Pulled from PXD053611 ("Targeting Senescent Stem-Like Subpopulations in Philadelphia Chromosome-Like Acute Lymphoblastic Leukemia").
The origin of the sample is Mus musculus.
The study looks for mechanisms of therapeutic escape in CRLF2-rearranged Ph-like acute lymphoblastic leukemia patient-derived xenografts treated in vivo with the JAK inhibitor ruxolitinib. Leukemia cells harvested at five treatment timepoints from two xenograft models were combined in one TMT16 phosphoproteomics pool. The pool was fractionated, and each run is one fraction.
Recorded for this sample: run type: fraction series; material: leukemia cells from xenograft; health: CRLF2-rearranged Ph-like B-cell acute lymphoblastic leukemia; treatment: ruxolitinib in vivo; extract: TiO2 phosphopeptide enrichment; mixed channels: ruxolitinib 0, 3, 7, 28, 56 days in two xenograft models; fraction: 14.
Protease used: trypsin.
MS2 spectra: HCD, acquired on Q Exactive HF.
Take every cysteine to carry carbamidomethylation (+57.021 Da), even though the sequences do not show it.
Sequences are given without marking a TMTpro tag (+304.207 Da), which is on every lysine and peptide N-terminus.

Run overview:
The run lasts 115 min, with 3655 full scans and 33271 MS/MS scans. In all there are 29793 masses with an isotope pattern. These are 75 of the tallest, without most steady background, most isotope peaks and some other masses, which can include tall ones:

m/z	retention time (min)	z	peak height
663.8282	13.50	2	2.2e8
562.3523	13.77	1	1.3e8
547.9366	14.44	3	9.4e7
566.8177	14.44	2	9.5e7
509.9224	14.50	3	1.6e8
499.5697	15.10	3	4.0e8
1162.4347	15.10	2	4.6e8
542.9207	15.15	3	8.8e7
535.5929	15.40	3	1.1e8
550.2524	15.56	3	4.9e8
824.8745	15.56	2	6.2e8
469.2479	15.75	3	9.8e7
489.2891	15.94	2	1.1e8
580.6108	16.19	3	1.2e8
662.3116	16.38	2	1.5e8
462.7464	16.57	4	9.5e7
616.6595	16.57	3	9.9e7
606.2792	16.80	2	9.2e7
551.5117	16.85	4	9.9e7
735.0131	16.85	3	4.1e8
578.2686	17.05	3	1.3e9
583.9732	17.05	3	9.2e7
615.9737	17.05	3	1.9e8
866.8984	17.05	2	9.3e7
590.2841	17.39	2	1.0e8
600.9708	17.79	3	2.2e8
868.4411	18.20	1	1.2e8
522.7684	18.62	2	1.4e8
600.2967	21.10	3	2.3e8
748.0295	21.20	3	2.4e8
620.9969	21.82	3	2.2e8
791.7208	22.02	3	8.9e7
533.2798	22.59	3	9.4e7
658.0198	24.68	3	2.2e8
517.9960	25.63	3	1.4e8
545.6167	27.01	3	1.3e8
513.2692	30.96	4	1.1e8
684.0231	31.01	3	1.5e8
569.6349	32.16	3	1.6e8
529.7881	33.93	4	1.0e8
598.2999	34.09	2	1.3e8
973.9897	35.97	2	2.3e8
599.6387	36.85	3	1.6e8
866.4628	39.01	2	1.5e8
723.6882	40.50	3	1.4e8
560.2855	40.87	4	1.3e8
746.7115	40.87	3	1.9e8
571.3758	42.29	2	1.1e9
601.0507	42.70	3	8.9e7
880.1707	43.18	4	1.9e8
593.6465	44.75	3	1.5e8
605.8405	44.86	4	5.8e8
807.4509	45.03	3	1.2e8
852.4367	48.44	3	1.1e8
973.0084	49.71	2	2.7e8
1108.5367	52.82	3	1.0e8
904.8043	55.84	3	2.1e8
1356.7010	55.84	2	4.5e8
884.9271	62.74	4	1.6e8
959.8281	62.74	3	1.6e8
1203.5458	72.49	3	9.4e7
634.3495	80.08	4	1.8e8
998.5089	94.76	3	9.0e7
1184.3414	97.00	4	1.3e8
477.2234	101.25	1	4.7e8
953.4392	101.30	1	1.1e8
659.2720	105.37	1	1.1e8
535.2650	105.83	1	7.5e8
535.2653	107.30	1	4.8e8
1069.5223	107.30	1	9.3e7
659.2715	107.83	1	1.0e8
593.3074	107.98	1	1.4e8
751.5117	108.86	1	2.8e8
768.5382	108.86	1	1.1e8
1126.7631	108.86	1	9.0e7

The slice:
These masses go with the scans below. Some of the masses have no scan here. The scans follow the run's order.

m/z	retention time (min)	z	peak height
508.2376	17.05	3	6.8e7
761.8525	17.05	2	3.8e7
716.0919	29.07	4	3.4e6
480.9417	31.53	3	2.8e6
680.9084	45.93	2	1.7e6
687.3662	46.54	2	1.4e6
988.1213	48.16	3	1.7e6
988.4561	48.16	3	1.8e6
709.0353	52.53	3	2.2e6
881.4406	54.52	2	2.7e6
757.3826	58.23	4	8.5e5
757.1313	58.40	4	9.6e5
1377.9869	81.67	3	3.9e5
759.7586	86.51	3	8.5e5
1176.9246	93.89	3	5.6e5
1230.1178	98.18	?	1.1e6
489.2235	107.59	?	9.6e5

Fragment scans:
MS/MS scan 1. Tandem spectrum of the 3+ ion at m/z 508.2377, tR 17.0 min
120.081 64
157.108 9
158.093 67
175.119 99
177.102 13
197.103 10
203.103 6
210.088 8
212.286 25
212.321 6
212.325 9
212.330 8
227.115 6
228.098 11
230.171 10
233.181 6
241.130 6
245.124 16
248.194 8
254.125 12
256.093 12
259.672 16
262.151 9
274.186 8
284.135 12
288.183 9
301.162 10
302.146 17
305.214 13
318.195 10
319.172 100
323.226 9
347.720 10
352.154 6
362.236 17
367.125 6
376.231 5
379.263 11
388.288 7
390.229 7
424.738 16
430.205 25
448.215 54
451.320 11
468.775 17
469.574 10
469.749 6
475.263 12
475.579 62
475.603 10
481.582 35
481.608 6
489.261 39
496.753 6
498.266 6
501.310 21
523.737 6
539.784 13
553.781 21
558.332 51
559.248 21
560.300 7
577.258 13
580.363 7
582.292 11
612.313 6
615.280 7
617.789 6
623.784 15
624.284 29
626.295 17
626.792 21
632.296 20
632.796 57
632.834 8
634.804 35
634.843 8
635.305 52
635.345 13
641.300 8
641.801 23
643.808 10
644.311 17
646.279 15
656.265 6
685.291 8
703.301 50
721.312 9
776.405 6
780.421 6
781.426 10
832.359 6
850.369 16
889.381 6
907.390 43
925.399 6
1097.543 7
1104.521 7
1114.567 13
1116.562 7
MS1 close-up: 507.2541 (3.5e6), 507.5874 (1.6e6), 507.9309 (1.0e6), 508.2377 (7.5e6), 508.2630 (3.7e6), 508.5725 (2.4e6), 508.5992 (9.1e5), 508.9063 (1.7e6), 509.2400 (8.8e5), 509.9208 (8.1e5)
Peak identities: 120.081 is immonium F, 157.108 is y1-H2O+, 158.093 is y1-NH3+, 175.119 is y1+, 245.124 is y2-NH3+, 259.672 is b2++, 262.151 is y2+, 288.183 is b3++, 301.162 is y3-H2O+, 302.146 is y3-NH3+, 305.214 is cleaved tag, 319.172 is y3+, 352.154 is y7-H3PO4++, 362.236 is b1+, 390.229 is b5++, 424.738 is b6-H3PO4++, 430.205 is y4-H2O+, 448.215 is y4+, 475.579 is precursor-H3PO4+++, 489.261 is b7-H3PO4++, 501.310 is b2-NH3+, 553.781 is b8-H3PO4++, 558.332 is b3-NH3+, 559.248 is y5-H2O+, 577.258 is y5+, 582.292 is b9-H3PO4++, 646.279 is y6-H3PO4+, 703.301 is y7-H3PO4+, 850.369 is y8-H3PO4+, 907.390 is y9-H3PO4+
Proposed sequence: GRGFGS[+79.9663]EEGSR
Posterior probability: 99%

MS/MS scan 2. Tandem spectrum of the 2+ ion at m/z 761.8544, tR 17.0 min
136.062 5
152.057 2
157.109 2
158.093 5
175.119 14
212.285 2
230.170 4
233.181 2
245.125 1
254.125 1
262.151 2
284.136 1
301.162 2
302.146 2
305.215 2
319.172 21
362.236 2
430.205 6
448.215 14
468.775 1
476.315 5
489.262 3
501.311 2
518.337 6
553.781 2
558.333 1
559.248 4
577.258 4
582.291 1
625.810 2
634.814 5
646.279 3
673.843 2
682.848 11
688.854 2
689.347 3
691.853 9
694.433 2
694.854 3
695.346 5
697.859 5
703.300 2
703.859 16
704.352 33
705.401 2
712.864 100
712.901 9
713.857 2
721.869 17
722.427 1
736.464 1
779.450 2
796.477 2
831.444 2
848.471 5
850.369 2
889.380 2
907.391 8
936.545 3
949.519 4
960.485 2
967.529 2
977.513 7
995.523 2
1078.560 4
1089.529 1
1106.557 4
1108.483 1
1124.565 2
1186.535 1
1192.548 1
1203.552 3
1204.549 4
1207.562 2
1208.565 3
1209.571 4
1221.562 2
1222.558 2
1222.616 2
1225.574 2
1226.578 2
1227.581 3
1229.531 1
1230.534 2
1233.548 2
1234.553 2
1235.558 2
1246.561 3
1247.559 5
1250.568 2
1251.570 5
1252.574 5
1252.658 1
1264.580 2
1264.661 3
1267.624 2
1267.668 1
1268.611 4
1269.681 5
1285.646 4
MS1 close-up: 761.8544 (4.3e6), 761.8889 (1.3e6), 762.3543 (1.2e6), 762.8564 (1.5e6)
The same neutral mass as scan 1, at another charge and at about the same time. Shared peaks include scan 1's b1+, y1+, y2+, y3+, y4+ and y5+.
Peak identities: 157.109 is y1-H2O+, 158.093 is y1-NH3+, 175.119 is y1+, 245.125 is y2-NH3+, 262.151 is y2+, 301.162 is y3-H2O+, 302.146 is y3-NH3+, 305.215 is cleaved tag, 319.172 is y3+, 362.236 is b1+, 430.205 is y4-H2O+, 448.215 is y4+, 489.262 is b7-H3PO4++, 501.311 is b2-NH3+, 518.337 is b2+, 553.781 is b8-H3PO4++, 558.333 is b3-NH3+, 559.248 is y5-H2O+, 577.258 is y5+, 582.291 is b9-H3PO4++, 625.810 is b10-H3PO4++, 646.279 is y6-H3PO4+, 694.433 is a4+, 703.300 is y7-H3PO4+, 705.401 is b4-NH3+, 712.864 is precursor-H3PO4++, 722.427 is b4+, 779.450 is b5+, 848.471 is b6-H3PO4+, 850.369 is y8-H3PO4+, 907.391 is y9-H3PO4+, 977.513 is b7-H3PO4+, 1106.557 is b8-H3PO4+
Proposed sequence: GRGFGS[+79.9663]EEGSR
Posterior probability: 99%

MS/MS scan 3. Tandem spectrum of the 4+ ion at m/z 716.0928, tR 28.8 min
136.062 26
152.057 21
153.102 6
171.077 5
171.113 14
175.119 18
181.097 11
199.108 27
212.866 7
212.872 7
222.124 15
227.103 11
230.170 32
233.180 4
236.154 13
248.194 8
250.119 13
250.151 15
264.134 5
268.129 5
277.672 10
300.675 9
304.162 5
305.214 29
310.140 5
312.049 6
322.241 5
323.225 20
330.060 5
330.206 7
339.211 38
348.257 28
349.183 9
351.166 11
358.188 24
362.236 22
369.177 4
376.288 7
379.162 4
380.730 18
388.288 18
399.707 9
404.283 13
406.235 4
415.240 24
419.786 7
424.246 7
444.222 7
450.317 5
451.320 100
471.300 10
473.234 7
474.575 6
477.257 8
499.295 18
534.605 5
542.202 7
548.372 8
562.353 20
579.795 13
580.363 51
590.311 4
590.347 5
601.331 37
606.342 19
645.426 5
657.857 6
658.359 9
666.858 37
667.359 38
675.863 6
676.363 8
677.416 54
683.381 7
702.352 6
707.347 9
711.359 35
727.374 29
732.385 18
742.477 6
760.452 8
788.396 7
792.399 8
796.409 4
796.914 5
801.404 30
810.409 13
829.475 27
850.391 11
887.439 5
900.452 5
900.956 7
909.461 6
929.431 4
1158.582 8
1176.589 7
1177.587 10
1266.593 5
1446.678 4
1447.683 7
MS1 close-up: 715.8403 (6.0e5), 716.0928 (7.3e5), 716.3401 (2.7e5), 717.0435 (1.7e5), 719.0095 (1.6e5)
Peak identities: -
Proposed sequence: unassigned

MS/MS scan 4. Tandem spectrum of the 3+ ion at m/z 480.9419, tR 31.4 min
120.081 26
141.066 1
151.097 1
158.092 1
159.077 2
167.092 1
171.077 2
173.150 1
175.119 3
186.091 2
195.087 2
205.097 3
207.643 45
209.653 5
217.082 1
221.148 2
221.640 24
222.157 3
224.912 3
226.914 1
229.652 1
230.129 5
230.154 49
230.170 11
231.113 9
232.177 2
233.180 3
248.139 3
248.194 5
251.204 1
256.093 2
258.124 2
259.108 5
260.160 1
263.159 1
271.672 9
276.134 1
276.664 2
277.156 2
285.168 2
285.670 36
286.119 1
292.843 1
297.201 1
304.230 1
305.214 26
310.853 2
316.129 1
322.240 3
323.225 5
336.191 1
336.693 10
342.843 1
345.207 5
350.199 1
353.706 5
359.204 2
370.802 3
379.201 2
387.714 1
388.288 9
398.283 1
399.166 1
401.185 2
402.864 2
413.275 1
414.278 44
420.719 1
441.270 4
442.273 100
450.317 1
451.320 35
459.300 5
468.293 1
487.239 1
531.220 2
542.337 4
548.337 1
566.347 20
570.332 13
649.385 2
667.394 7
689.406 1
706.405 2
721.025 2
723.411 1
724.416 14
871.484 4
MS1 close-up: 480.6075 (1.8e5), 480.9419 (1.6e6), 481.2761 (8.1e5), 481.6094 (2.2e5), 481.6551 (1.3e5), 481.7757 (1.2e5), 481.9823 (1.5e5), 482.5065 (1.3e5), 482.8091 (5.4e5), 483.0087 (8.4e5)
Peak identities: 120.081 is immonium F, 141.066 is int GT-H2O, 159.077 is int GT, 205.097 is int FG, 217.082 is int TD, 221.640 is b1++, 248.139 is int QF-CO, 276.134 is int QF, 276.664 is b2-H2O++, 277.156 is b2-NH3++, 285.670 is b2++, 305.214 is cleaved tag, 350.199 is b3-H2O++, 353.706 is y4-H2O++, 359.204 is b3++, 379.201 is b4-NH3++, 387.714 is b4++, 414.278 is a1+, 442.273 is b1+, 451.320 is y1+, 487.239 is b6-NH3++, 542.337 is a2+, 548.337 is y2-H2O+, 566.347 is y2+, 570.332 is b2+, 649.385 is y3-H2O+, 667.394 is y3+, 689.406 is a3+, 706.405 is y4-H2O+, 724.416 is y4+, 871.484 is y5+
Proposed sequence: HQFGTDK
Posterior probability: 99%

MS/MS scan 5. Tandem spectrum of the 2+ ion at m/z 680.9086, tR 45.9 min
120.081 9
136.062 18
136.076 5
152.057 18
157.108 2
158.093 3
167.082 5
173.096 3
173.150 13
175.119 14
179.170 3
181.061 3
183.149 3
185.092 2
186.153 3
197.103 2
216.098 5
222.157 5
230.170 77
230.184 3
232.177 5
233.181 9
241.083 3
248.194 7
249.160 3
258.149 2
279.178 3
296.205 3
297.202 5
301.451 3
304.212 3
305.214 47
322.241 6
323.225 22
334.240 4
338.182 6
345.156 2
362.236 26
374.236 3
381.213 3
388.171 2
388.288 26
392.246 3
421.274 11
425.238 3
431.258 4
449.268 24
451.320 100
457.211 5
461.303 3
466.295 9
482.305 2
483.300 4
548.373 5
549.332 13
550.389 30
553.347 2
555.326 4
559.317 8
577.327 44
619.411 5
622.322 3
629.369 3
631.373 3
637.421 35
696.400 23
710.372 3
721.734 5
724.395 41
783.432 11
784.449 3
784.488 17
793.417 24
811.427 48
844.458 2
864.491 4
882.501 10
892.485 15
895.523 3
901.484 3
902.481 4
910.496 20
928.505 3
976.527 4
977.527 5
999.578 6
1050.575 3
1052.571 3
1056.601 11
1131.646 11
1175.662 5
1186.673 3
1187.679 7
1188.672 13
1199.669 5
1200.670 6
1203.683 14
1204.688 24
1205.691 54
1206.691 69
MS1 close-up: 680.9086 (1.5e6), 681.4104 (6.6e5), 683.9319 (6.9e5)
Peak identities: 120.081 is immonium F, 216.098 is int SQ, 305.214 is cleaved tag, 334.240 is a1+, 362.236 is b1+, 421.274 is a2+, 431.258 is b2-H2O+, 449.268 is b2+, 451.320 is y1+, 549.332 is a3+, 550.389 is y2+, 559.317 is b3-H2O+, 577.327 is b3+, 619.411 is y3-H2O+, 637.421 is y3+, 696.400 is a4+, 724.395 is b4+, 783.432 is a5+, 784.488 is y4+, 793.417 is b5-H2O+, 811.427 is b5+, 882.501 is a6+, 892.485 is b6-H2O+, 895.523 is y5-NH3+, 910.496 is b6+, 999.578 is y6+
Proposed sequence: GSQFSVK
Posterior probability: 99%

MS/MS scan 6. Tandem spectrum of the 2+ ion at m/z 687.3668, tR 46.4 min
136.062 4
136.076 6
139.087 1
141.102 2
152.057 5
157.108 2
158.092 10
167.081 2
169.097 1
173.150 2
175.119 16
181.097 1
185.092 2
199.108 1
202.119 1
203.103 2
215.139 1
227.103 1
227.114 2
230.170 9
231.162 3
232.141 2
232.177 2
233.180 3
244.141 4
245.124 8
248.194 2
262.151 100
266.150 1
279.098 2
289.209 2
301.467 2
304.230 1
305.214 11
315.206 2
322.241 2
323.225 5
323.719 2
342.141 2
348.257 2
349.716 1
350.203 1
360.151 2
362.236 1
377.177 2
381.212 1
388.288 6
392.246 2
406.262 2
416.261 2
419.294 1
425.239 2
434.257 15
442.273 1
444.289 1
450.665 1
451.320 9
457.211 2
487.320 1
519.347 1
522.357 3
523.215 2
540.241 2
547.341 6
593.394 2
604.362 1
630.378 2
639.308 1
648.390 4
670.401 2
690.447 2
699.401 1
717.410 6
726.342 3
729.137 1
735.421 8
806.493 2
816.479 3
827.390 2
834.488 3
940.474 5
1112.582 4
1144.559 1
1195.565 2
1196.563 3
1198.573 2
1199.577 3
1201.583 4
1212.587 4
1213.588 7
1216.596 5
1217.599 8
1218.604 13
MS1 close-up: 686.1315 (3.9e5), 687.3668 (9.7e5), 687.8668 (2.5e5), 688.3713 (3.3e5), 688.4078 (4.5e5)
Peak identities: 136.076 is immonium Y, 157.108 is y1-H2O+, 158.092 is y1-NH3+, 175.119 is y1+, 215.139 is int LT, 244.141 is y2-H2O+, 245.124 is y2-NH3+, 262.151 is y2+, 279.098 is int YD, 305.214 is cleaved tag, 360.151 is y3-NH3+, 377.177 is y3+, 406.262 is a1+, 434.257 is b1+, 519.347 is a2+, 523.215 is y4-NH3+, 540.241 is y4+, 547.341 is b2+, 630.378 is b3-H2O+, 639.308 is y5+, 648.390 is b3+, 717.410 is b4-H2O+, 726.342 is y6+, 735.421 is b4+, 806.493 is a5+, 816.479 is b5-H2O+, 827.390 is y7+, 834.488 is b5+, 940.474 is y8+, 1112.582 is b7+
Proposed sequence: ELTSVYDSR
Posterior probability: 99%

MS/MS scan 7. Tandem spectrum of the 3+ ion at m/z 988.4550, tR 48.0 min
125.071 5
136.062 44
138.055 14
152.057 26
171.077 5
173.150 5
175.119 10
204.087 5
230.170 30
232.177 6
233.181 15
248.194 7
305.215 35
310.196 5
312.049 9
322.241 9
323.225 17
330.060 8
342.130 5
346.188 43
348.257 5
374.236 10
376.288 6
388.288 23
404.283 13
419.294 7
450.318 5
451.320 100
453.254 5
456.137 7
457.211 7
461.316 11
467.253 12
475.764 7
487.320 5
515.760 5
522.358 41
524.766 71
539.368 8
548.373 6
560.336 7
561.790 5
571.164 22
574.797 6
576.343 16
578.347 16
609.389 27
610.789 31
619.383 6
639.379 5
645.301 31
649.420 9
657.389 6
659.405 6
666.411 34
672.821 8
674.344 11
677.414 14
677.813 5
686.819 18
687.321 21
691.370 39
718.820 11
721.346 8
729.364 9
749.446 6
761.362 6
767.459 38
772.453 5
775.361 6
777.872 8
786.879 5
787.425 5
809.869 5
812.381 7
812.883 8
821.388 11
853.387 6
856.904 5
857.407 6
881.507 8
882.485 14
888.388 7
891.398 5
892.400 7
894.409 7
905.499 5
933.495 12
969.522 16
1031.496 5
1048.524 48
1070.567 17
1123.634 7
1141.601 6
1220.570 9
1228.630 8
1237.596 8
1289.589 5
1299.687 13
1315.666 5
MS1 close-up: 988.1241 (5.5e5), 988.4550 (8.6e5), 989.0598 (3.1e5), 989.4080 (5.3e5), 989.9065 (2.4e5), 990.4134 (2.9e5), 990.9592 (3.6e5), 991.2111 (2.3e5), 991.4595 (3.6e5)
Peak identities: 305.215 is cleaved tag, 346.188 is b3++, 451.320 is y1+, 461.316 is b1+, 467.253 is b5++, 515.760 is b6-H2O++, 522.358 is y2+, 524.766 is b6++, 576.343 is b2+, 609.389 is y3+, 610.789 is b8++, 645.301 is b9-H3PO4++, 666.411 is y4+, 674.344 is b3-NH3+, 691.370 is b3+, 718.820 is b10-H3PO4++, 749.446 is y5-H2O+, 767.459 is y5+, 775.361 is b11-H3PO4++, 787.425 is b4-NH3+, 882.485 is y6+, 905.499 is a5+, 933.495 is b5+, 969.522 is y7+, 1031.496 is b6-NH3+, 1048.524 is b6+, 1070.567 is y8+, 1141.601 is y9+, 1220.570 is b8+, 1228.630 is y10+, 1289.589 is b9-H3PO4+, 1315.666 is y11+
Proposed sequence: RDDIEDGDS[+79.9663]M[+15.9949]ISSATSDTGSAK with an M+1 precursor
Posterior probability: 99%

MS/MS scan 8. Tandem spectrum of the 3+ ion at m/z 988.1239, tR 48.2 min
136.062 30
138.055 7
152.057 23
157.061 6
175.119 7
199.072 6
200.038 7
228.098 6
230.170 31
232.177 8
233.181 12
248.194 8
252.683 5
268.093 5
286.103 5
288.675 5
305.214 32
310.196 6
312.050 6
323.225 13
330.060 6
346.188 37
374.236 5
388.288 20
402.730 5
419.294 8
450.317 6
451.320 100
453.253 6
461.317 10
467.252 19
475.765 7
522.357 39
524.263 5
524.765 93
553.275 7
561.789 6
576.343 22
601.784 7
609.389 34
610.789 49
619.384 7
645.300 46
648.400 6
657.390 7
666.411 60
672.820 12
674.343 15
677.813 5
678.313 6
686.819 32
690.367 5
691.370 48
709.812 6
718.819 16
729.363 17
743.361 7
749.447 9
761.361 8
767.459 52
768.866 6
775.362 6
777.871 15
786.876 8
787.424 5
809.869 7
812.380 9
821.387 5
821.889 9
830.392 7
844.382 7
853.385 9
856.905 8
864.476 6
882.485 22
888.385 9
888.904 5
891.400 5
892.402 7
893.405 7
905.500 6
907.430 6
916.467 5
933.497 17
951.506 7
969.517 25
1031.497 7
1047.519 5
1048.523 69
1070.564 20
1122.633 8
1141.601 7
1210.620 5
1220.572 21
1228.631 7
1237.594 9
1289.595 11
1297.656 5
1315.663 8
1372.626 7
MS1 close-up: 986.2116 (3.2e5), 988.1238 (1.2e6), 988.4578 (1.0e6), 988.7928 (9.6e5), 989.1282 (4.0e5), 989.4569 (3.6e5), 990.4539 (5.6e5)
Peak identities: 288.675 is b2++, 305.214 is cleaved tag, 346.188 is b3++, 402.730 is b4++, 451.320 is y1+, 461.317 is b1+, 467.252 is b5++, 522.357 is y2+, 524.765 is b6++, 553.275 is b7++, 576.343 is b2+, 601.784 is b8-H2O++, 609.389 is y3+, 610.789 is b8++, 645.300 is b9-H3PO4++, 648.400 is y4-H2O+, 666.411 is y4+, 674.343 is b3-NH3+, 691.370 is b3+, 718.819 is b10-H3PO4++, 749.447 is y5-H2O+, 767.459 is y5+, 775.362 is b11-H3PO4++, 787.424 is b4-NH3+, 864.476 is y6-H2O+, 882.485 is y6+, 905.500 is a5+, 916.467 is b5-NH3+, 933.497 is b5+, 951.506 is y7-H2O+, 969.517 is y7+, 1031.497 is b6-NH3+, 1048.523 is b6+, 1070.564 is y8+, 1141.601 is y9+, 1210.620 is y10-H2O+, 1220.572 is b8+, 1228.631 is y10+, 1289.595 is b9-H3PO4+, 1297.656 is y11-H2O+, 1315.663 is y11+
Proposed sequence: RDDIEDGDS[+79.9663]M[+15.9949]ISSATSDTGSAK
Posterior probability: 99%

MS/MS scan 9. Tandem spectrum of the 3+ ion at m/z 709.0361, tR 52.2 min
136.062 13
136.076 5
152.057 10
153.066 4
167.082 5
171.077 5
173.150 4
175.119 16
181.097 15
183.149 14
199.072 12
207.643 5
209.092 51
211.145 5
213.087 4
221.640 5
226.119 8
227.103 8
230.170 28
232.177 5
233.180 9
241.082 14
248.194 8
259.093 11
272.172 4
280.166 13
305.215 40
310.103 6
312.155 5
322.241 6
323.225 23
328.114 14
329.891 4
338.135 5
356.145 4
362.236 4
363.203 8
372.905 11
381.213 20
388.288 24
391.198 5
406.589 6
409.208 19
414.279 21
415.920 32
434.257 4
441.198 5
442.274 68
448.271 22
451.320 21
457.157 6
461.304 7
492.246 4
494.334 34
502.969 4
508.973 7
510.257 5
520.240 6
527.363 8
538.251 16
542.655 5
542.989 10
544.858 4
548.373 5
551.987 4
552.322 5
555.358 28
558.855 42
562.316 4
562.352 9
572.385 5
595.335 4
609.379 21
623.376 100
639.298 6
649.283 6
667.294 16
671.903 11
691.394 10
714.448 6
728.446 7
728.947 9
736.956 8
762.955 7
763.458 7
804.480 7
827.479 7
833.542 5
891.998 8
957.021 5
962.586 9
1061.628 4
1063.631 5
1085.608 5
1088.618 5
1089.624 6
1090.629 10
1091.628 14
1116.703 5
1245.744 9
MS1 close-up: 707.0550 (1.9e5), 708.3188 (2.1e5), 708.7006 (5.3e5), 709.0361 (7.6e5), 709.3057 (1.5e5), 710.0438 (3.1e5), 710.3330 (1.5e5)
Peak identities: 221.640 is b1++, 227.103 is y2-H2O+, 305.215 is cleaved tag, 356.145 is y3-H2O+, 414.279 is a1+, 442.274 is b1+, 494.334 is b3++, 527.363 is a2+, 555.358 is b2+, 558.855 is b4++, 623.376 is b5++, 671.903 is b6++, 691.394 is int KEE, 728.446 is b7++, 728.947 is b7++ 13C, 762.955 is b8-H3PO4++, 763.458 is b8-H3PO4++ 13C, 804.480 is int IKEE, 827.479 is b9-H3PO4++, 891.998 is b10-H3PO4++, 1116.703 is b4+, 1245.744 is b5+
Proposed sequence: HIKEEPLS[+79.9663]EEEP
Posterior probability: 90%

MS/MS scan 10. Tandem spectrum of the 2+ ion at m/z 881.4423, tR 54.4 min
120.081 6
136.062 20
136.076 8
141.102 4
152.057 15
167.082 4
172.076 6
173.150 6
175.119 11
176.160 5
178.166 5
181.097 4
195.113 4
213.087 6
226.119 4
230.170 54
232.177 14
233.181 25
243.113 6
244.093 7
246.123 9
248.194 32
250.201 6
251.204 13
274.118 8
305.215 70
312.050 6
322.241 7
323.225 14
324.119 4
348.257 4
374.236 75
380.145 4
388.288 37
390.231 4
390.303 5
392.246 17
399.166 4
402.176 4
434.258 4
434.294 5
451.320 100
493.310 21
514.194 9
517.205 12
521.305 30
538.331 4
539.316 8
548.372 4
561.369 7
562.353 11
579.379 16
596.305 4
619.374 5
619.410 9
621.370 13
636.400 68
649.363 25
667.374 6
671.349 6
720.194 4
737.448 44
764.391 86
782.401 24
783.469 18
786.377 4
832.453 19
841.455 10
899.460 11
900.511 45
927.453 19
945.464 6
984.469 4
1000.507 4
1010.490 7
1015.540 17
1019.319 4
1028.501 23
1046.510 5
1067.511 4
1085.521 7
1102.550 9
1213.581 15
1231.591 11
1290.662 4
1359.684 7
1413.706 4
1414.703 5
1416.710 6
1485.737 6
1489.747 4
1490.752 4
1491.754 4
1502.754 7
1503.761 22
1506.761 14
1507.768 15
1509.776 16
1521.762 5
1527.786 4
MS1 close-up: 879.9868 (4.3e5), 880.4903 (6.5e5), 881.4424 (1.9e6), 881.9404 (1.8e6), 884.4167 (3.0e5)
Peak identities: 120.081 is immonium F, 136.076 is immonium Y, 305.215 is cleaved tag, 380.145 is int DYT, 434.294 is y1-NH3+, 451.320 is y1+, 521.305 is b2-H3PO4+, 561.369 is y2-H2O+, 562.353 is y2-NH3+, 579.379 is y2+, 619.374 is y3-NH3+, 636.400 is y3+, 649.363 is b3-H3PO4+, 737.448 is y4+, 764.391 is b4-H3PO4+, 832.453 is precursor-H3PO4++, 900.511 is y5+, 927.453 is b5-H3PO4+, 1015.540 is y6+, 1028.501 is b6-H3PO4+, 1085.521 is b7-H3PO4+, 1213.581 is b8-H3PO4+, 1290.662 is y8+
Proposed sequence: S[+79.9663]FQDYTGQK
Posterior probability: 99%

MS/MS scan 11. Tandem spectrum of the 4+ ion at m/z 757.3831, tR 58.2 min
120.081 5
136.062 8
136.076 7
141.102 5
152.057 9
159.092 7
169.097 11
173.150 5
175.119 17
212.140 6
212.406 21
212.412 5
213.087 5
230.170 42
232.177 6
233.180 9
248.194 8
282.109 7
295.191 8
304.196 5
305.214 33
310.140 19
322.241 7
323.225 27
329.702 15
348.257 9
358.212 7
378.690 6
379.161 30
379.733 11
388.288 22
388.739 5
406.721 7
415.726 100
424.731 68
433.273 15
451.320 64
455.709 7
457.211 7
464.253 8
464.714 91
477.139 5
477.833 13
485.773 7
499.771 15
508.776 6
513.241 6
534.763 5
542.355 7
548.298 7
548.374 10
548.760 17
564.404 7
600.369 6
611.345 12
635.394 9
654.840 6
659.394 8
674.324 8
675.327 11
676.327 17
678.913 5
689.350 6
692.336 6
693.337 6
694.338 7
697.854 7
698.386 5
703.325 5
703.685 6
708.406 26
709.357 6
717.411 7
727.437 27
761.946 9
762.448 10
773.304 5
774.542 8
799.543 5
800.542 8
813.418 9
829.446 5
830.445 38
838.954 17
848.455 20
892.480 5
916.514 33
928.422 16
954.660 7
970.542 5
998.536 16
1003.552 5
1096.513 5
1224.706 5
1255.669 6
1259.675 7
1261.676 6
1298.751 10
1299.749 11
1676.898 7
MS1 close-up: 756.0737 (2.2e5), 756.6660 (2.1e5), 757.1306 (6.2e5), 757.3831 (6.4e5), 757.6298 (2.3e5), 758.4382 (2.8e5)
Peak identities: 141.102 is int PA-CO, 159.092 is immonium W, 169.097 is int PA, 213.087 is int DP, 295.191 is b2++, 305.214 is cleaved tag, 310.140 is int PPD, 329.702 is b3-H3PO4++, 358.212 is b4-H3PO4++, 378.690 is b3++, 415.726 is b5-H3PO4++, 433.273 is b1+, 451.320 is y1+, 455.709 is b5-H2O++, 464.253 is b6-H3PO4++, 464.714 is b5++, 477.139 is int PPDS[+79.9663], 477.833 is y3++, 499.771 is b7-H3PO4++, 513.241 is b6++, 542.355 is y4++, 548.298 is b8-H3PO4++, 548.760 is b7++, 635.394 is y5++, 678.913 is y6++, 703.325 is b10++, 727.437 is y7++, 761.946 is y8-H3PO4++, 762.448 is y8-H3PO4++ 13C, 830.445 is b5-H3PO4+, 916.514 is y11-H3PO4++, 928.422 is b5+, 954.660 is y3+, 998.536 is b7-H3PO4+, 1003.552 is int PSWEAK, 1096.513 is b7+
Proposed sequence: QRS[+79.9663]GDPAPPDS[+79.9663]PSWEAKK with an M+1 precursor
Posterior probability: 95%

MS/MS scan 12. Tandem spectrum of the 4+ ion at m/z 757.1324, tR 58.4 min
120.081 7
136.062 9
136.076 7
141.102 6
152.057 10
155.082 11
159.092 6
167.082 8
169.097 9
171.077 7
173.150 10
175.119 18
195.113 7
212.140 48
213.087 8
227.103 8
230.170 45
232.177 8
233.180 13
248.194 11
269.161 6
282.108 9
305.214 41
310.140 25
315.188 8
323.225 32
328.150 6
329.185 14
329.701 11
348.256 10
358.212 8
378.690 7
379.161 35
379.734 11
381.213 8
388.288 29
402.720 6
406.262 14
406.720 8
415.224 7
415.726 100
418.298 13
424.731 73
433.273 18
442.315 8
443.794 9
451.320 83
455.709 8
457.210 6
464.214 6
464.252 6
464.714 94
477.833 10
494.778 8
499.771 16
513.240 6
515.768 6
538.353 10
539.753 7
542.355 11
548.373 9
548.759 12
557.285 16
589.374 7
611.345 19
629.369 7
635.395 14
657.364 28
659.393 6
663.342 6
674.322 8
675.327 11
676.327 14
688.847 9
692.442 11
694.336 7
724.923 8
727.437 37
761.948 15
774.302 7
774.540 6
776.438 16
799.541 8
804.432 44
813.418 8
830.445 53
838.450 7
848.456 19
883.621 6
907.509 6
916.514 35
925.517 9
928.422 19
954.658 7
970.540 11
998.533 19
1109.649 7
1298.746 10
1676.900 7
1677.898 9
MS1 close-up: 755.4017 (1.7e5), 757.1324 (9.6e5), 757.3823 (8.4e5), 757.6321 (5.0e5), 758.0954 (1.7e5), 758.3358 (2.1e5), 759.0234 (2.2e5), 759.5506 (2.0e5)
Peak identities: 159.092 is immonium W, 305.214 is cleaved tag, 310.140 is int PPD, 329.701 is b3-H3PO4++, 358.212 is b4-H3PO4++, 378.690 is b3++, 415.726 is b5-H3PO4++, 433.273 is b1+, 442.315 is y2++, 451.320 is y1+, 455.709 is b5-H2O++, 464.252 is b6-H3PO4++, 464.714 is b5++, 477.833 is y3++, 499.771 is b7-H3PO4++, 513.240 is b6++, 539.753 is b7-H2O++, 542.355 is y4++, 548.759 is b7++, 589.374 is b2+, 635.395 is y5++, 727.437 is y7++, 761.948 is y8-H3PO4++, 830.445 is b5-H3PO4+, 883.621 is y2+, 916.514 is y11-H3PO4++, 928.422 is b5+, 954.658 is y3+, 998.533 is b7-H3PO4+
Proposed sequence: QRS[+79.9663]GDPAPPDS[+79.9663]PSWEAKK
Posterior probability: 98%

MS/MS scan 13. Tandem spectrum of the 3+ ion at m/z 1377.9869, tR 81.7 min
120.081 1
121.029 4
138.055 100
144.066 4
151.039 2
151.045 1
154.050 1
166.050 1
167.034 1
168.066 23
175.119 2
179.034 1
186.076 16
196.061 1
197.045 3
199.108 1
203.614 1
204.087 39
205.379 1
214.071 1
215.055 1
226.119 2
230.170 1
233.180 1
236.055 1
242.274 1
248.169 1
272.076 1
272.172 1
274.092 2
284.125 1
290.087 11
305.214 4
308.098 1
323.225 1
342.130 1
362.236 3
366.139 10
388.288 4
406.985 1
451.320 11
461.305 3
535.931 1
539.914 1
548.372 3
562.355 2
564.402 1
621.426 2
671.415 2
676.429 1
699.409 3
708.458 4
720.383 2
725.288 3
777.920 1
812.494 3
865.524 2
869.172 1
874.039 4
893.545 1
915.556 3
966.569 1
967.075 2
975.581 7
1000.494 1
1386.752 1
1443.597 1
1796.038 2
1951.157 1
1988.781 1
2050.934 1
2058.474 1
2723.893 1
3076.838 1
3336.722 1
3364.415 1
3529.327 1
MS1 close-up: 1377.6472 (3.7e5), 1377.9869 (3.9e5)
Peak identities: 138.055 is HexNAc fragment, 144.066 is HexNAc fragment, 168.066 is HexNAc-2H2O, 186.076 is HexNAc-H2O, 204.087 is HexNAc, 305.214 is cleaved tag, 362.236 is b1+, 366.139 is HexHexNAc, 451.320 is y1+, 461.305 is b2+, 562.355 is b3+, 564.402 is y2+, 621.426 is y3+, 671.415 is a4+, 699.409 is b4+, 708.458 is y4+, 812.494 is b5+, 874.039 is Y0++, 975.581 is Y1++
Proposed sequence: GVTHLNISGLK, glycosylated (about 2385 Da of glycan, composition uncertain)
Posterior probability: 90%

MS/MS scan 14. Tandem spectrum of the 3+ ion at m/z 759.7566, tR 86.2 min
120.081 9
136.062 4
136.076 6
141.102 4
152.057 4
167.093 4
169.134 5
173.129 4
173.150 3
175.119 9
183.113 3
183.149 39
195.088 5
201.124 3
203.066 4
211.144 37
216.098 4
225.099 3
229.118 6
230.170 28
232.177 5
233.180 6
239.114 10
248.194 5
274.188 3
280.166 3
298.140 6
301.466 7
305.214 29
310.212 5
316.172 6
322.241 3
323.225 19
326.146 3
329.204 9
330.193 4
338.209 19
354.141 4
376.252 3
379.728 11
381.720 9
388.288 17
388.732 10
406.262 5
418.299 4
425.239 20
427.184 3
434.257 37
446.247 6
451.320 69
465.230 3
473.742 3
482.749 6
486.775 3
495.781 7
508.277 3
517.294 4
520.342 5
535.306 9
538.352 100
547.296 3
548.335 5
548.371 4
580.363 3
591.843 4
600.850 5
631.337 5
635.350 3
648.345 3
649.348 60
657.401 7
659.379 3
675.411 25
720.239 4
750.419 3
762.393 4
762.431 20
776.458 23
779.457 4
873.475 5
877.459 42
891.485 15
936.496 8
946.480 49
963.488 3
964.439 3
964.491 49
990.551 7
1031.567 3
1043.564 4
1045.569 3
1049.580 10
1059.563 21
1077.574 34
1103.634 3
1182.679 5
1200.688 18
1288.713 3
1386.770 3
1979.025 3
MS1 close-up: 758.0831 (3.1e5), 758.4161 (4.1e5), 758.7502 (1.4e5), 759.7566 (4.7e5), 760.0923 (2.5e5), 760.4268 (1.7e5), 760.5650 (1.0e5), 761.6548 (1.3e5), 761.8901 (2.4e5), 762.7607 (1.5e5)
Peak identities: -
Proposed sequence: unassigned

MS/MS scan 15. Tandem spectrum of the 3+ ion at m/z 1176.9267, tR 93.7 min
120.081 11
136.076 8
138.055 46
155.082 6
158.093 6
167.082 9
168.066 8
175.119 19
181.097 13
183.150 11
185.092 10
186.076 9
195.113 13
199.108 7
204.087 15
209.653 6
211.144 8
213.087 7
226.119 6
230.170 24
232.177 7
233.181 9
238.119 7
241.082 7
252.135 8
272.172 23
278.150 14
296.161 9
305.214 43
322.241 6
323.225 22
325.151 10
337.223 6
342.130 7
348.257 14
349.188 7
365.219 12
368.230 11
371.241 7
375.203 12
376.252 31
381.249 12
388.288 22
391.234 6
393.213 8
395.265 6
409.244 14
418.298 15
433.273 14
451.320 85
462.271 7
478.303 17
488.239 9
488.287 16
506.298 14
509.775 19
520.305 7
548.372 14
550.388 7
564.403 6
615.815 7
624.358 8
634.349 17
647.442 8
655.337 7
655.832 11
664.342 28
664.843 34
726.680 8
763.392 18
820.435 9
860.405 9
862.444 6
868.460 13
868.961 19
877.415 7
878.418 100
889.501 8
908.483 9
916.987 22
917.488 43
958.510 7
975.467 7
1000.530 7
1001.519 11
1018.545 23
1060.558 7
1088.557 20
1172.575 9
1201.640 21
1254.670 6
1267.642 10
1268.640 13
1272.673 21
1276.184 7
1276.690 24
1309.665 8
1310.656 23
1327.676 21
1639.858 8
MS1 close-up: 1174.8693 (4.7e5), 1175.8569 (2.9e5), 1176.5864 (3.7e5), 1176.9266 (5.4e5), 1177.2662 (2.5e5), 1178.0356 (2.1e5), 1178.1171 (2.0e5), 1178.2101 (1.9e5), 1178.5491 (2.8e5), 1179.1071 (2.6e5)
Peak identities: -
Proposed sequence: no reliable match

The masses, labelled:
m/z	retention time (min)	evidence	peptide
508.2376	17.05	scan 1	GRGFGS[+79.9663]EEGSR
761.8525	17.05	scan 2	GRGFGS[+79.9663]EEGSR
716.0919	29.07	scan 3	not assigned
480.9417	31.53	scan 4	HQFGTDK
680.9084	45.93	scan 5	GSQFSVK
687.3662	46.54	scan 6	ELTSVYDSR
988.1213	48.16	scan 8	RDDIEDGDS[+79.9663]M[+15.9949]ISSATSDTGSAK
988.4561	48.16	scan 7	RDDIEDGDS[+79.9663]M[+15.9949]ISSATSDTGSAK with an M+1 precursor
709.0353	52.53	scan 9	HIKEEPLS[+79.9663]EEEP
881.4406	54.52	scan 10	S[+79.9663]FQDYTGQK
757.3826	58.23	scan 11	QRS[+79.9663]GDPAPPDS[+79.9663]PSWEAKK with an M+1 precursor
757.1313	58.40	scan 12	QRS[+79.9663]GDPAPPDS[+79.9663]PSWEAKK
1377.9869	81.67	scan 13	GVTHLNISGLK plus an N-glycan near 2385 Da; its composition is open
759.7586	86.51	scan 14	not assigned
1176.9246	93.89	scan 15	not assigned
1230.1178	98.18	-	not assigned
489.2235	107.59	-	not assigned